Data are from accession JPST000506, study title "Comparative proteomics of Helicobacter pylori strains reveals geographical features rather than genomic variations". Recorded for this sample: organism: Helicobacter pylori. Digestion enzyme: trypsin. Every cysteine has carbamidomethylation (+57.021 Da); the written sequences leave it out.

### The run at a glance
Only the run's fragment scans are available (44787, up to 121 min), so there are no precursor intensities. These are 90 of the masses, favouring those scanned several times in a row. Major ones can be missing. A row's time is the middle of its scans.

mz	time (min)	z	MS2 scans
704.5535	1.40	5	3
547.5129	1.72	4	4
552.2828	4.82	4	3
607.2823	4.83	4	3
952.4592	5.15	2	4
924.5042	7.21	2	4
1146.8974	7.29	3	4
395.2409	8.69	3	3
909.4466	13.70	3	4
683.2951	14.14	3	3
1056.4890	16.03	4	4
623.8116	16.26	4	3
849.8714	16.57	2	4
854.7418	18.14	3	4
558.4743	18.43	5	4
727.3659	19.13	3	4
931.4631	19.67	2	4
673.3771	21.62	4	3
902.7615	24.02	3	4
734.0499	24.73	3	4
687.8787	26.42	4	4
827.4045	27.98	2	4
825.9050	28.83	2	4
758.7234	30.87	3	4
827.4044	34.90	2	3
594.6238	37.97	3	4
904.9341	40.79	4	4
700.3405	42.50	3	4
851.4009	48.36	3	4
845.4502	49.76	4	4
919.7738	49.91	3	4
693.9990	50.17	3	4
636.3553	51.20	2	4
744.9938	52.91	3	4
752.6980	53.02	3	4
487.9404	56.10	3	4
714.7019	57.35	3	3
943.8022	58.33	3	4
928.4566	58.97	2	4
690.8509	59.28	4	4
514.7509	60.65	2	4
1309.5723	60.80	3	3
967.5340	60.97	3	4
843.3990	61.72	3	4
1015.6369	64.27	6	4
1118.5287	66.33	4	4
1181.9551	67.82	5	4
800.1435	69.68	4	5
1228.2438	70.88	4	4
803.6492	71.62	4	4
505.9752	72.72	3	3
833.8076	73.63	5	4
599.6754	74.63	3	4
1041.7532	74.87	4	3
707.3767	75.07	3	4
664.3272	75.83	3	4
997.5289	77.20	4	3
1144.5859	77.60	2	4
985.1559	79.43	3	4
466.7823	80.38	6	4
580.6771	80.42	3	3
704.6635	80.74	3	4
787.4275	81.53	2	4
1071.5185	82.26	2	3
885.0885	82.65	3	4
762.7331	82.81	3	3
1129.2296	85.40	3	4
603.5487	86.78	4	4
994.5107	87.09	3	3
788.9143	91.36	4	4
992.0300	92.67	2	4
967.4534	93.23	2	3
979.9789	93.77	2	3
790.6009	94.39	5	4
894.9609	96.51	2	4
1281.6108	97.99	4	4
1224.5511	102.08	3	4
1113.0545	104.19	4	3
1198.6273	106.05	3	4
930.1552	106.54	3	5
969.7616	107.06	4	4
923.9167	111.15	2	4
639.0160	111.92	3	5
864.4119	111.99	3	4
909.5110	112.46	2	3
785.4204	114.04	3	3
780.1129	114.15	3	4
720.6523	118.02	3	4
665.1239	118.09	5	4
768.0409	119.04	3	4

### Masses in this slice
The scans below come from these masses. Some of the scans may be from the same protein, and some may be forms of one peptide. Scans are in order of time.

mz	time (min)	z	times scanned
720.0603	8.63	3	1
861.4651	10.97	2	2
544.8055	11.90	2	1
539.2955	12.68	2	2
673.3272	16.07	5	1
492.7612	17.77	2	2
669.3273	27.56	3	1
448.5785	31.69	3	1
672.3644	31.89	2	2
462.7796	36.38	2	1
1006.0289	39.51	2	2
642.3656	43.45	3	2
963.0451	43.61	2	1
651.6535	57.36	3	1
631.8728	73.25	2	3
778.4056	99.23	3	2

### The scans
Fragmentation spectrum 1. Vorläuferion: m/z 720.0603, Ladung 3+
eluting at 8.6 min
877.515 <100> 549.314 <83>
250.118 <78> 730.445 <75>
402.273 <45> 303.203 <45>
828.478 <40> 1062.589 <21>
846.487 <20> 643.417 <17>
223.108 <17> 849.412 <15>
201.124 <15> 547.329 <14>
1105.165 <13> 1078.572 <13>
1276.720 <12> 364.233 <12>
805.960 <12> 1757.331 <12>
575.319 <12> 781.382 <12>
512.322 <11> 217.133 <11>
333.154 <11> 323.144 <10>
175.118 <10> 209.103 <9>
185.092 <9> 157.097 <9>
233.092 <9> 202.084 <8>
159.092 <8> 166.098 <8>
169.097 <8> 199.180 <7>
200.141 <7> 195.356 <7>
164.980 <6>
Top candidate: ILHANPLSYSNAFSLQVGVK 99%
Matched peaks: 877.515 (y8), 549.314 (b5), 730.445 (y7), 402.273 (y4), 303.203 (y3), 828.478 (b8-H2O), 1062.589 (y10), 846.487 (b8), 643.417 (y6), 201.124 (internal LS), 1078.572 (b10-H2O), 364.233 (b3), 575.319 (y11++), 333.154 (internal NAF), 323.144 (internal HAN), 209.103 (internal HA), 157.097 (internal VG), 202.084 (internal SN), 199.180 (a2)

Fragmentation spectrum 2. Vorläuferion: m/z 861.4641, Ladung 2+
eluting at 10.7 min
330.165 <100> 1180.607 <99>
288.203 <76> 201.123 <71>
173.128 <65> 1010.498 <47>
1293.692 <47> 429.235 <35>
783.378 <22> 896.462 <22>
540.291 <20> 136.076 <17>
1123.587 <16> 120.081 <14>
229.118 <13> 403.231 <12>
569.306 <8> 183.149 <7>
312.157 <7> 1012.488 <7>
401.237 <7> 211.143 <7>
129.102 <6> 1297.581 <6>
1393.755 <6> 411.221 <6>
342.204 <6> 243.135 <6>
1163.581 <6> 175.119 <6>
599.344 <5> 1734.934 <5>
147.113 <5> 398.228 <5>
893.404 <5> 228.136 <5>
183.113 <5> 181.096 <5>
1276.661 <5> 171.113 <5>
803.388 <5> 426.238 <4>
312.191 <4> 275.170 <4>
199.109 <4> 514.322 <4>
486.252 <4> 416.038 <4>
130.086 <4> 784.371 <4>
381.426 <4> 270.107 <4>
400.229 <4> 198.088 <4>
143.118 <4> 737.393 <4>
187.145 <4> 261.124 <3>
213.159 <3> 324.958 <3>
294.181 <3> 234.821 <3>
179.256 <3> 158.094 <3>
Top candidate: SLEVLGINLNEHDIR 99%
Matched peaks: 330.165 (b3), 1180.607 (y10), 288.203 (y2), 201.123 (b2), 173.128 (a2), 1010.498 (y8), 1293.692 (y11), 429.235 (b4), 783.378 (y6), 896.462 (y7), 540.291 (y4), 1123.587 (y9), 229.118 (internal EV), 403.231 (y3), 312.157 (b3-H2O), 401.237 (a4), 411.221 (b4-H2O), 342.204 (internal LEV), 243.135 (internal LE), 1163.581 (y10-NH3), 175.119 (y1), 599.344 (b6), 228.136 (internal IN), 183.113 (b2-H2O), 1276.661 (y11-NH3), 171.113 (internal LG), 784.371 (y6 isotope), 143.118 (internal LG-CO), 213.159 (internal VL), 158.094 (y1-NH3)

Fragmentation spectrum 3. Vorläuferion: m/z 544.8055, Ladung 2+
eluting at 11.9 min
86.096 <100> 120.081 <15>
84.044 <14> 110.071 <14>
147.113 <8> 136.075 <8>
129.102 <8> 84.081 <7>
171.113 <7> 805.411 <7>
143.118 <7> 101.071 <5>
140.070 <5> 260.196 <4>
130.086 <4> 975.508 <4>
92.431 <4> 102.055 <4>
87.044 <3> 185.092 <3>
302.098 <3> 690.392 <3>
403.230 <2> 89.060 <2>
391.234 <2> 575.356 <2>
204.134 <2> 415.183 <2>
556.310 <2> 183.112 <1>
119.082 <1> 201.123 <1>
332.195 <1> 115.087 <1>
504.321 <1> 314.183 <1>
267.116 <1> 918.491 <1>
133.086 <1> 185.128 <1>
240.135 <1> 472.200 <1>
Top candidate: LGLDDALMLK 99%
Matched peaks: 86.096 (imm(L/I)), 147.113 (y1), 129.102 (y1-H2O), 84.081 (imm(K-NH3)), 171.113 (b2), 805.411 (y7), 143.118 (a2), 260.196 (y2), 130.086 (y1-NH3), 975.508 (y9), 302.098 (internal DDA), 690.392 (y6), 391.234 (y3), 575.356 (y5), 415.183 (internal LDDA), 504.321 (y4), 918.491 (y8), 185.128 (internal AL)

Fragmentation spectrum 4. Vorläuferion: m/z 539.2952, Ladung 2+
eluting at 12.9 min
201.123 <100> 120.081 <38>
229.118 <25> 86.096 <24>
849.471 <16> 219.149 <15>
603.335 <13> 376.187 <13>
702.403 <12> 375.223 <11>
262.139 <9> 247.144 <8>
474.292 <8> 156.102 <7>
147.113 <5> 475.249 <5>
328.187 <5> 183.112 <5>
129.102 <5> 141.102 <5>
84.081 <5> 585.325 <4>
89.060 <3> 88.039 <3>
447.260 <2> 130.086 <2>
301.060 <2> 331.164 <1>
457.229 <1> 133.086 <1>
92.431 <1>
Top candidate: DIFVEVLDK 99%
Matched peaks: 201.123 (a2), 120.081 (imm(F)), 229.118 (b2), 86.096 (imm(L/I)), 849.471 (y7), 219.149 (internal FV-CO), 603.335 (y5), 376.187 (b3), 702.403 (y6), 375.223 (y3), 262.139 (y2), 247.144 (internal FV), 474.292 (y4), 147.113 (y1), 475.249 (internal FVEV), 328.187 (internal VEV), 129.102 (y1-H2O), 84.081 (imm(K-NH3)), 585.325 (y5-H2O), 88.039 (a1), 130.086 (y1-NH3), 457.229 (internal EVLD)

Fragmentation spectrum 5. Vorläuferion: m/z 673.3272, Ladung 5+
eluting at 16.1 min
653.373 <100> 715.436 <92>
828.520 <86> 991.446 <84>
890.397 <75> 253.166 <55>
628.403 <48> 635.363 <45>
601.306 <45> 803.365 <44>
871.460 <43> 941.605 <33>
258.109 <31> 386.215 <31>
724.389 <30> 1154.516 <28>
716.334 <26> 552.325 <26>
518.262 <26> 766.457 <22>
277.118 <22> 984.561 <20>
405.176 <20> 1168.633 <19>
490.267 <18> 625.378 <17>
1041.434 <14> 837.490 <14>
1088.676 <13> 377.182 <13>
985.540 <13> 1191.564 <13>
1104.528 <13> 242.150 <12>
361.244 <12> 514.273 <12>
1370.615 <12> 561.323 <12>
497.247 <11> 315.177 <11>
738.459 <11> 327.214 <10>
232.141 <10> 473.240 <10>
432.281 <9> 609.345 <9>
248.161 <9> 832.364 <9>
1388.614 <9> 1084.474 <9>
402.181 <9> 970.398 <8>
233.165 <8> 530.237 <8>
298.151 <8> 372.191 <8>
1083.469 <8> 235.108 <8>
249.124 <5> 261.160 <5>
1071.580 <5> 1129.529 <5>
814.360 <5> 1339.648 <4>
Top candidate: unassigned

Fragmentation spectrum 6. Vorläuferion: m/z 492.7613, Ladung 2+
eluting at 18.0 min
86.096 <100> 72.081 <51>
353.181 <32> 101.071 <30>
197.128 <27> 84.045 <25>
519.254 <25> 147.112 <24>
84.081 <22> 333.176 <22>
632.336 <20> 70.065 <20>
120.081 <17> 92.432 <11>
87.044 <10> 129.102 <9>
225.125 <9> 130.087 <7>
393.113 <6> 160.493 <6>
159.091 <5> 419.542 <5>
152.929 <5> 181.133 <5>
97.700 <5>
Top candidate: [Gln->pyro-Glu]-QLQLWGEK 99%
Matched peaks: 86.096 (imm(L/I)), 353.181 (b3), 101.071 (imm(Q)), 197.128 (a2), 84.045 (a1), 519.254 (y4), 147.112 (y1), 84.081 (imm(K-NH3)), 333.176 (y3), 632.336 (y5), 129.102 (y1-H2O), 225.125 (b2), 130.087 (y1-NH3), 159.091 (imm(W))

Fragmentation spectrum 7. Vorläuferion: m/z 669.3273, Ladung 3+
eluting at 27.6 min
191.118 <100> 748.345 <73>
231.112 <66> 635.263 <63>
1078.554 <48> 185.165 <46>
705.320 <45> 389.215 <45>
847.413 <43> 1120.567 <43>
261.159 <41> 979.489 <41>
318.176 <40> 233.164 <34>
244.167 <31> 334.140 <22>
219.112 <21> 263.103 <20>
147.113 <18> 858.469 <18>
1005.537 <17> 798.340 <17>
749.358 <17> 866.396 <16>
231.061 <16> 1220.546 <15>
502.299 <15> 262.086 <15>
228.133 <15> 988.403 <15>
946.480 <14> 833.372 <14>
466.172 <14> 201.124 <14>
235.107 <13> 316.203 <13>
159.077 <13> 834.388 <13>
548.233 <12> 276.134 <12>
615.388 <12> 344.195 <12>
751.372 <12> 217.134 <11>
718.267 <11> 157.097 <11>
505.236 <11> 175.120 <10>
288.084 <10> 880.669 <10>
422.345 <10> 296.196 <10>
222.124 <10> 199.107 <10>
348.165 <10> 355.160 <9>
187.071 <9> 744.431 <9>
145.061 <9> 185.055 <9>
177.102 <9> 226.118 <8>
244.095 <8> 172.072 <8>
Top candidate: no peptide assigned

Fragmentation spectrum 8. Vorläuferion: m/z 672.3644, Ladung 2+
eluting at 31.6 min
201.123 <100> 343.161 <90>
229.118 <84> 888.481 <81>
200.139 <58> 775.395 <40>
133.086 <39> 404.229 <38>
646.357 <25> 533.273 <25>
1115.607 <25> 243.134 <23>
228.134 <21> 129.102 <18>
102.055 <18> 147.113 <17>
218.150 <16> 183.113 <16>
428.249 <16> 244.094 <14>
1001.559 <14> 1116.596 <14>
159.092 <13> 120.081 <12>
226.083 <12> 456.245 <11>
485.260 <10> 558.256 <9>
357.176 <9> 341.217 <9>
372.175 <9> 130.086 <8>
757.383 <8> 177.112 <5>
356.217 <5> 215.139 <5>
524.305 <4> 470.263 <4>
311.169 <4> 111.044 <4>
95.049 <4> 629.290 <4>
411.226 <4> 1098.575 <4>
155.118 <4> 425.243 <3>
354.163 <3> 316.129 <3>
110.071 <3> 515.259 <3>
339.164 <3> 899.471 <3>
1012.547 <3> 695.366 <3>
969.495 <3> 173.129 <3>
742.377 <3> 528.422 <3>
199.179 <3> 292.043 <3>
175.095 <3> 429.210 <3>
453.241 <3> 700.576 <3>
Top candidate: VENILEIEWAK 99%
Matched peaks: 201.123 (a2), 343.161 (b3), 229.118 (b2), 888.481 (y7), 200.139 (y2-H2O), 775.395 (y6), 404.229 (y3), 646.357 (y5), 533.273 (y4), 1115.607 (y9), 243.134 (internal LE), 228.134 (internal NI), 129.102 (y1-H2O), 102.055 (imm(E)), 147.113 (y1), 218.150 (y2), 428.249 (a4), 244.094 (internal EN), 1001.559 (y8), 1116.596 (y9 isotope), 159.092 (imm(W)), 226.083 (internal EN-H2O), 456.245 (b4), 485.260 (internal LEIE), 558.256 (internal EIEW), 357.176 (internal ENI), 341.217 (internal NIL), 372.175 (internal EIE), 130.086 (y1-NH3), 757.383 (y6-H2O), 356.217 (internal ILE), 215.139 (internal LE-CO), 470.263 (internal ENIL), 1098.575 (y9-NH3), 354.163 (internal EIE-H2O), 316.129 (internal EW), 515.259 (y4-H2O), 339.164 (internal ENI-H2O), 429.210 (internal IEW)

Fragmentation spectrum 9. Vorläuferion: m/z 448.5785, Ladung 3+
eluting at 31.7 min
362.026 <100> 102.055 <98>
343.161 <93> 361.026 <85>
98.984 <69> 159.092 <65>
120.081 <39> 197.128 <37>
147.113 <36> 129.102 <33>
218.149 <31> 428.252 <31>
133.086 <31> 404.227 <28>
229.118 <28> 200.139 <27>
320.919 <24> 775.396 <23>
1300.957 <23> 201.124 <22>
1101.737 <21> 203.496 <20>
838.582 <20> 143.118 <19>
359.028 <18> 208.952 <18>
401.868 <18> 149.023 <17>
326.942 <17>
The same neutral mass as scan 8, in a different charge state and at about the same time. Recurring here: that scan's b2, b3, y1, y2, y3 and y6.
Top candidate: VENILEIEWAK 99%
Matched peaks: 102.055 (imm(E)), 343.161 (b3), 159.092 (imm(W)), 147.113 (y1), 129.102 (y1-H2O), 218.149 (y2), 404.227 (y3), 229.118 (b2), 200.139 (y2-H2O), 775.396 (y6), 201.124 (a2)

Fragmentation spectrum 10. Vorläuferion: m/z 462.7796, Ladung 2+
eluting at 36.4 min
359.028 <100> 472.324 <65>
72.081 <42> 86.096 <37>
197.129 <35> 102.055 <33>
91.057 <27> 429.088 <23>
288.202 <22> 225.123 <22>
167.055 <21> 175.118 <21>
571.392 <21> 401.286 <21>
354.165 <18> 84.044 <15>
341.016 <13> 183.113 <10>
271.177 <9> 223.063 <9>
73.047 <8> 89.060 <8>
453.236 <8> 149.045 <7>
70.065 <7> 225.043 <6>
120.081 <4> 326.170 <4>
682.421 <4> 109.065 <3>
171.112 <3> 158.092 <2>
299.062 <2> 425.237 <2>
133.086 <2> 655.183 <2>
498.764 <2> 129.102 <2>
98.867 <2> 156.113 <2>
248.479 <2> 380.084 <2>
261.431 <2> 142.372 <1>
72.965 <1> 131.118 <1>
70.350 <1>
Top candidate: [Gln->pyro-Glu]-QLEVALLR 99%
Matched peaks: 472.324 (y4), 72.081 (imm(V)), 86.096 (imm(L/I)), 197.129 (a2), 102.055 (imm(E)), 288.202 (y2), 225.123 (b2), 175.118 (y1), 571.392 (y5), 401.286 (y3), 354.165 (b3), 84.044 (a1), 271.177 (y2-NH3), 453.236 (b4), 326.170 (a3), 682.421 (y6-H2O), 171.112 (internal VA), 158.092 (y1-NH3), 425.237 (a4)

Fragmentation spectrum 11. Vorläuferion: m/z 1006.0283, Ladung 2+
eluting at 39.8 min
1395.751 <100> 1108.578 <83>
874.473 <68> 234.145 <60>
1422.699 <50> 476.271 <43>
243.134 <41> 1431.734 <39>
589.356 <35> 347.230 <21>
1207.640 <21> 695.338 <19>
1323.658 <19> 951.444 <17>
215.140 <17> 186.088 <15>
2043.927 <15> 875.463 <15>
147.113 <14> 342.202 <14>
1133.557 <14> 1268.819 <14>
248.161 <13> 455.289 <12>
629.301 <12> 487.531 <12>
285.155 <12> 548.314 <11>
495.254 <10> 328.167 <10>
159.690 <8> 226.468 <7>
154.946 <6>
Top candidate: LEISHDANALCVVIEISK 99%
Matched peaks: 234.145 (y2), 1422.699 (b13), 476.271 (y4), 243.134 (b2), 1431.734 (y13), 589.356 (y5), 347.230 (y3), 695.338 (b6), 1323.658 (b12), 951.444 (b9), 215.140 (a2), 186.088 (internal AN), 147.113 (y1), 342.202 (internal VIE), 455.289 (internal VIEI)

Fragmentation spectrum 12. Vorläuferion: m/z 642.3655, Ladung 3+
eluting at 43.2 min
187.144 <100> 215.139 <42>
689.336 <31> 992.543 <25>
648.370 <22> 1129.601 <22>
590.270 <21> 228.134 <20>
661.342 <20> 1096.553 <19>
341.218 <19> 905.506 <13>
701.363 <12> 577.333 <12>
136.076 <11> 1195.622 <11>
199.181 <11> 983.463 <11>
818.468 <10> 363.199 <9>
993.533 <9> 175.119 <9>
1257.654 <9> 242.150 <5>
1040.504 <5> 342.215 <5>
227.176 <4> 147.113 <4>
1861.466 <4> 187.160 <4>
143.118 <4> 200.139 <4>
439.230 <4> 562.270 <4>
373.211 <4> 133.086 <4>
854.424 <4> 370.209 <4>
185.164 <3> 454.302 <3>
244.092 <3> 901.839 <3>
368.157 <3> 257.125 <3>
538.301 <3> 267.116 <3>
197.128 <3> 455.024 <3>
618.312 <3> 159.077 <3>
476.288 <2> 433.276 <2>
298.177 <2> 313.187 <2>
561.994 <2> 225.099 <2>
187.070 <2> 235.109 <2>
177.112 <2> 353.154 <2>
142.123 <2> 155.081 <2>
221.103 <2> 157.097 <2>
Top candidate: TLLNLLQHSSGIATLTSR 99%
Matched peaks: 187.144 (a2), 215.139 (b2), 992.543 (y10), 648.370 (y6), 1129.601 (y11), 228.134 (internal LN), 341.218 (internal LLN), 905.506 (y9), 577.333 (y5), 199.181 (internal LL-CO), 818.468 (y8), 363.199 (y3), 993.533 (y10 isotope), 175.119 (y1), 1257.654 (y12), 242.150 (internal LQ), 227.176 (internal LL), 200.139 (internal LN-CO), 454.302 (internal LLNL), 197.128 (b2-H2O), 476.288 (y4), 225.099 (internal HS), 353.154 (internal QHS)

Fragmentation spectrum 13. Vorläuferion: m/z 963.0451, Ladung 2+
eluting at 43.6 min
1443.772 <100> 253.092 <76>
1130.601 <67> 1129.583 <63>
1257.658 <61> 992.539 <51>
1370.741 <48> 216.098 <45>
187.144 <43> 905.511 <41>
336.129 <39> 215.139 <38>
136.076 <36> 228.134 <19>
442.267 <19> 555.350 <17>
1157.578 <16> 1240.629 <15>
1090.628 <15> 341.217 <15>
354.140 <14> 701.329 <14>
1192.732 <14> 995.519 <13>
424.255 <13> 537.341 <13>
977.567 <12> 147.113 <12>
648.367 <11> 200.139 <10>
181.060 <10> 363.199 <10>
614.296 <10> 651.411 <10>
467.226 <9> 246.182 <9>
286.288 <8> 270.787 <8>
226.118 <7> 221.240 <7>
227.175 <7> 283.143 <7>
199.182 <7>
The same neutral mass as scan 12, in a different charge state and at about the same time. Shared peaks include that scan's b2, y3, y6, y9, y10 and y12.
Top candidate: TLLNLLQHSSGIATLTSR 99%
Matched peaks: 1257.658 (y12), 992.539 (y10), 1370.741 (y13), 187.144 (a2), 905.511 (y9), 215.139 (b2), 228.134 (internal LN), 442.267 (b4), 555.350 (b5), 1240.629 (y12-NH3), 341.217 (internal LLN), 424.255 (b4-H2O), 537.341 (b5-H2O), 648.367 (y6), 200.139 (internal LN-CO), 363.199 (y3), 651.411 (b6-NH3), 227.175 (internal LL), 199.182 (internal LL-CO)

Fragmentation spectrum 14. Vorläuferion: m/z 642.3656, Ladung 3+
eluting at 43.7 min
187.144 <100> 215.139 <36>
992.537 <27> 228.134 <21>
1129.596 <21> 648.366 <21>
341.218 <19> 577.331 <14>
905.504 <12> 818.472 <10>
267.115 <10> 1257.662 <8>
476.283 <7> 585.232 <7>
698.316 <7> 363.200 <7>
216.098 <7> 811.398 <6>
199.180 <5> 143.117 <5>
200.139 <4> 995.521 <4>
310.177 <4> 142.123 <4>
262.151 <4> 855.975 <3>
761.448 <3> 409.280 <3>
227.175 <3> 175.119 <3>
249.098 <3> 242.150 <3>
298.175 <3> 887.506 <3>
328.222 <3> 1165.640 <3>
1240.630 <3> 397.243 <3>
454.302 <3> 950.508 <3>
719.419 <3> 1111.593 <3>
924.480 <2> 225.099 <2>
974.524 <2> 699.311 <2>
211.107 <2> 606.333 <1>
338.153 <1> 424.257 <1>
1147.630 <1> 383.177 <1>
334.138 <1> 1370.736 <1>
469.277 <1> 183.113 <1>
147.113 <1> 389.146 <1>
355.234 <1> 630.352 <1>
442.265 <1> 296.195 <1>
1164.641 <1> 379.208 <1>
The same precursor as scan 12. Shared peaks include scan 12's y4, y5, y6, y8, y9, y10, y11 and y12.
Top candidate: TLLNLLQHSSGIATLTSR 99%
Matched peaks: 187.144 (a2), 215.139 (b2), 992.537 (y10), 228.134 (internal LN), 1129.596 (y11), 648.366 (y6), 341.218 (internal LLN), 577.331 (y5), 905.504 (y9), 818.472 (y8), 1257.662 (y12), 476.283 (y4), 363.200 (y3), 199.180 (internal LL-CO), 200.139 (internal LN-CO), 262.151 (y2), 855.975 (y16++), 761.448 (y7), 227.175 (internal LL), 175.119 (y1), 242.150 (internal LQ), 328.222 (b3), 1240.630 (y12-NH3), 454.302 (internal LLNL), 1111.593 (y11-H2O), 225.099 (internal HS), 974.524 (y10-H2O), 424.257 (b4-H2O), 1370.736 (y13), 469.277 (internal NLLQ), 355.234 (internal LLQ), 630.352 (y6-H2O), 442.265 (b4), 1164.641 (b11), 379.208 (internal LQH)

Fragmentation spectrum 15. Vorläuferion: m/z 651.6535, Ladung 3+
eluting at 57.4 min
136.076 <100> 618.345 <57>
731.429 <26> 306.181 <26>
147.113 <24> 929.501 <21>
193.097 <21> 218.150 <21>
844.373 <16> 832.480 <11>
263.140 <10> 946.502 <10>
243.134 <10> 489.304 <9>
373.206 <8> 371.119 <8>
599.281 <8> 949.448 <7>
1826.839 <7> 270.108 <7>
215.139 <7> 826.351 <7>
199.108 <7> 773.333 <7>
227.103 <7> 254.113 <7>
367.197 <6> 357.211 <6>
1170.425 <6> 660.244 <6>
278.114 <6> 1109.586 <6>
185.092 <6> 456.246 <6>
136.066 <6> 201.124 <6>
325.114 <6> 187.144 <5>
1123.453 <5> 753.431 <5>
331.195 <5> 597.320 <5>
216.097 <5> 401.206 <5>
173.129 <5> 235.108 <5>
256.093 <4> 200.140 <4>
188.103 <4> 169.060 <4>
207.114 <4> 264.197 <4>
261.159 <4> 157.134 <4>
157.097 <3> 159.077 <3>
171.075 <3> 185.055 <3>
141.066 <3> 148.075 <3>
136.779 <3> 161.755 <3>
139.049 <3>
Top candidate: EGSDPSSLAYNTIESAIAK 99%
Matched peaks: 136.076 (imm(Y)), 618.345 (y6), 731.429 (y7), 147.113 (y1), 929.501 (y9-NH3), 218.150 (y2), 844.373 (b9), 832.480 (y8), 243.134 (internal IE), 489.304 (y5), 371.119 (b4-H2O), 215.139 (internal TI), 826.351 (b9-H2O), 773.333 (b8), 357.211 (y7-H2O++), 660.244 (b7), 278.114 (internal YN), 1109.586 (y10), 185.092 (internal PS), 456.246 (internal PSSLA), 201.124 (y2-NH3), 187.144 (internal TI-CO), 216.097 (internal NT), 401.206 (internal IESA), 235.108 (internal AY), 256.093 (b3-H2O), 200.140 (y2-H2O), 188.103 (internal NT-CO), 169.060 (b2-H2O), 207.114 (internal AY-CO), 157.097 (internal PS-CO), 159.077 (a2)

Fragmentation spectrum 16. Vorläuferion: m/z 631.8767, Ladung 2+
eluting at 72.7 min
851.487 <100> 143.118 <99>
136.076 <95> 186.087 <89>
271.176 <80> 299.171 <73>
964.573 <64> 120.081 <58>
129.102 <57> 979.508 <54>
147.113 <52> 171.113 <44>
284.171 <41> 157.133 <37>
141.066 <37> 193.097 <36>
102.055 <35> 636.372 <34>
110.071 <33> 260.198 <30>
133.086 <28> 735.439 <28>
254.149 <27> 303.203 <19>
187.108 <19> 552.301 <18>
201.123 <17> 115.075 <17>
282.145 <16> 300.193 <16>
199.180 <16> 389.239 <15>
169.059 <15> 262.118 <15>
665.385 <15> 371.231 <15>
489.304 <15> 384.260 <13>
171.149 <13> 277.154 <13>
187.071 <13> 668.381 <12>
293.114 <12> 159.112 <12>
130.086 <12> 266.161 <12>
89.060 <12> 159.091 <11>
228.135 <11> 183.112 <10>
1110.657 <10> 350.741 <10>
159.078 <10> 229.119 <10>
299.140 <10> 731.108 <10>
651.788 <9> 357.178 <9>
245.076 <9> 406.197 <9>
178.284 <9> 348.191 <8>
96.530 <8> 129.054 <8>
Top candidate: GGAILSVLYELK 90%
Matched peaks: 851.487 (y7), 136.076 (imm(Y)), 186.087 (b3), 271.176 (a4), 299.171 (b4), 964.573 (y8), 129.102 (y1-H2O), 147.113 (y1), 102.055 (imm(E)), 260.198 (y2), 552.301 (y4), 300.193 (internal LSV), 389.239 (y3), 665.385 (y5), 371.231 (y3-H2O), 130.086 (y1-NH3), 406.197 (internal LYE)

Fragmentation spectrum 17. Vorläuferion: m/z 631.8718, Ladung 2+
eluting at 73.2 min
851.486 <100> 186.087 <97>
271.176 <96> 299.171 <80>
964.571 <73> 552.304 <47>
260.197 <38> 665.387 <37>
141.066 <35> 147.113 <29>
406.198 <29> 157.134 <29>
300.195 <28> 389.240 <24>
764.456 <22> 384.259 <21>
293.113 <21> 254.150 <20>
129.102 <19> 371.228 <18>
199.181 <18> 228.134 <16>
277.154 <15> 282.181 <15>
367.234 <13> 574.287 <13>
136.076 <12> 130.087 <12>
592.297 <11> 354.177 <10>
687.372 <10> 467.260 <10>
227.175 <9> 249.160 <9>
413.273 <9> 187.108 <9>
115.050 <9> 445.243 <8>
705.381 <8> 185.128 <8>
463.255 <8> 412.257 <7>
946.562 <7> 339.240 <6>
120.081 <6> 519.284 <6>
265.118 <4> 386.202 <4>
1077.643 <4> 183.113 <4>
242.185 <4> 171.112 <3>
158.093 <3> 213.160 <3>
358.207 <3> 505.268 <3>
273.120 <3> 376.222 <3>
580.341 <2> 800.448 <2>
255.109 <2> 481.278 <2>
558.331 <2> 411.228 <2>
Same precursor as scan 16. The peaks in common include scan 16's b4, y1, y2, y3, y4, y5, y7 and y8.
Top candidate: GGAILSVLYELK 99%
Matched peaks: 851.486 (y7), 186.087 (b3), 271.176 (a4), 299.171 (b4), 964.571 (y8), 552.304 (y4), 260.197 (y2), 665.387 (y5), 147.113 (y1), 406.198 (internal LYE), 157.134 (internal AI-CO), 300.195 (internal LSV), 389.240 (y3), 764.456 (y6), 384.259 (a5), 293.113 (internal YE), 129.102 (y1-H2O), 371.228 (y3-H2O), 199.181 (internal IL-CO), 277.154 (internal LY), 282.181 (internal LSV-H2O), 136.076 (imm(Y)), 130.087 (y1-NH3), 227.175 (internal IL), 249.160 (internal LY-CO), 413.273 (internal ILSV), 187.108 (internal SV), 115.050 (b2), 185.128 (internal AI), 463.255 (internal SVLY), 412.257 (b5), 946.562 (y8-H2O), 519.284 (internal LYEL), 265.118 (internal YE-CO), 242.185 (y2-H2O), 158.093 (a3), 213.160 (internal VL), 505.268 (internal VLYE), 376.222 (internal VLY), 580.341 (b7-H2O), 481.278 (b6-H2O)

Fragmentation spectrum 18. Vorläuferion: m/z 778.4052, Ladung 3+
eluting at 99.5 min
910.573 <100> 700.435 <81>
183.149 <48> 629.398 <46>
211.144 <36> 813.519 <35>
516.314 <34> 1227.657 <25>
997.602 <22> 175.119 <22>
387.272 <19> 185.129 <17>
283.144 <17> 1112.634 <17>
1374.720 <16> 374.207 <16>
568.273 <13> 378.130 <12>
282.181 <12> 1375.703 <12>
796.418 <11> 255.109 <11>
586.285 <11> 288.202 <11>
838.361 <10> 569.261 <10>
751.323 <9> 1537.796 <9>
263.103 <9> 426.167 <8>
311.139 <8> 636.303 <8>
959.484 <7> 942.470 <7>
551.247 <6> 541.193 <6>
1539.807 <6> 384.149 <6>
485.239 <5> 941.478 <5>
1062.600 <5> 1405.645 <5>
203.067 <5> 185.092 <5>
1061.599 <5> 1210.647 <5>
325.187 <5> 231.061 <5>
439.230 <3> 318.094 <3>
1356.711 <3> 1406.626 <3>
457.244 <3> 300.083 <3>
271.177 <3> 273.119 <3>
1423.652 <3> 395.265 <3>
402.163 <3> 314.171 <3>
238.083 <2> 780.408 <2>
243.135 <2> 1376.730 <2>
Top candidate: ALNGTEPIYFDDSPLALEVIR 99%
Matched peaks: 910.573 (y8), 700.435 (y6), 183.149 (internal PI-CO), 629.398 (y5), 211.144 (internal PI), 813.519 (y7), 516.314 (y4), 1227.657 (y11), 997.602 (y9), 175.119 (y1), 387.272 (y3), 185.129 (b2), 283.144 (internal YF-CO), 1112.634 (y10), 1374.720 (y12), 374.207 (internal PIY), 568.273 (b6-H2O), 378.130 (internal FDD), 282.181 (internal PLA), 1375.703 (y12 isotope), 796.418 (b8), 255.109 (internal NGT-H2O), 586.285 (b6), 288.202 (y2), 569.261 (b6-NH3), 751.323 (internal PIYFDD), 1537.796 (y13), 263.103 (internal FD), 426.167 (internal YFD), 311.139 (internal YF), 636.303 (internal PIYFD), 959.484 (b9), 541.193 (internal YFDD), 941.478 (b9-H2O), 203.067 (internal DS), 185.092 (internal SP), 231.061 (internal DD), 439.230 (b5-H2O), 318.094 (internal DDS), 1356.711 (y12-H2O), 1406.626 (b13-NH3), 457.244 (b5), 300.083 (internal DDS-H2O), 271.177 (a3), 273.119 (internal NGT), 1423.652 (b13), 395.265 (internal PLAL), 402.163 (internal NGTE), 314.171 (internal ALE), 243.135 (internal LE)

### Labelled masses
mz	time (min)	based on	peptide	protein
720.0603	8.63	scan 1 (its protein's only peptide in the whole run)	ILHANPLSYSNAFSLQVGVK	DUF2393 domain-containing protein (A0A3N5CGQ6) (rests on one peptide)
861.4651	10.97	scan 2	SLEVLGINLNEHDIR	glyQ
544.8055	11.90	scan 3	LGLDDALMLK	nicotinate-nucleotide diphosphorylase (carboxylating) (A0A7K1NZN9)
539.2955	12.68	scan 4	DIFVEVLDK	thrS
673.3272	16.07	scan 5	unlabelled	-
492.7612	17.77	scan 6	[Gln->pyro-Glu]-QLQLWGEK	ftsY
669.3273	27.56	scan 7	unlabelled	-
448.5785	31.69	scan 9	VENILEIEWAK	glyQ
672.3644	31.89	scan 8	VENILEIEWAK	glyQ
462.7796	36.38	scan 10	[Gln->pyro-Glu]-QLEVALLR	ftsY
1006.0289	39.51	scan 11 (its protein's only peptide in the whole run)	LEISHDANALCVVIEISK	a variant or close relative of ppa (rests on one peptide)
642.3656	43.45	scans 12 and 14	TLLNLLQHSSGIATLTSR	nicotinate-nucleotide diphosphorylase (carboxylating) (A0A7K1NZN9)
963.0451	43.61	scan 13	TLLNLLQHSSGIATLTSR	nicotinate-nucleotide diphosphorylase (carboxylating) (A0A7K1NZN9)
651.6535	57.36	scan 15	EGSDPSSLAYNTIESAIAK	ftsY
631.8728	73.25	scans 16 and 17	GGAILSVLYELK	ftsY
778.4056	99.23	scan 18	ALNGTEPIYFDDSPLALEVIR	thrS

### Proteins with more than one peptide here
- Scans 2, 8 and 9: 2 peptides of Glycine--tRNA ligase alpha subunit (glyQ, P56453). These scans cover residues 96-110 and 172-182 of its 303 residues.
- Scans 3, 12, 13 and 14: 2 peptides of nicotinate-nucleotide diphosphorylase (carboxylating) (F7218_02170, A0A7K1NZN9). These scans cover residues 92-109 and 149-158 of its 273 residues.
- Scans 4 and 18: 2 peptides of Threonine--tRNA ligase (thrS, P56071). These scans cover residues 31-51 and 541-549 of its 612 residues.
- Scans 6, 10, 15, 16 and 17: 4 peptides of Signal recognition particle receptor FtsY (ftsY, Q9ZL80). These scans cover residues 59-66, 132-139, 149-167 and 247-258 of its 293 residues.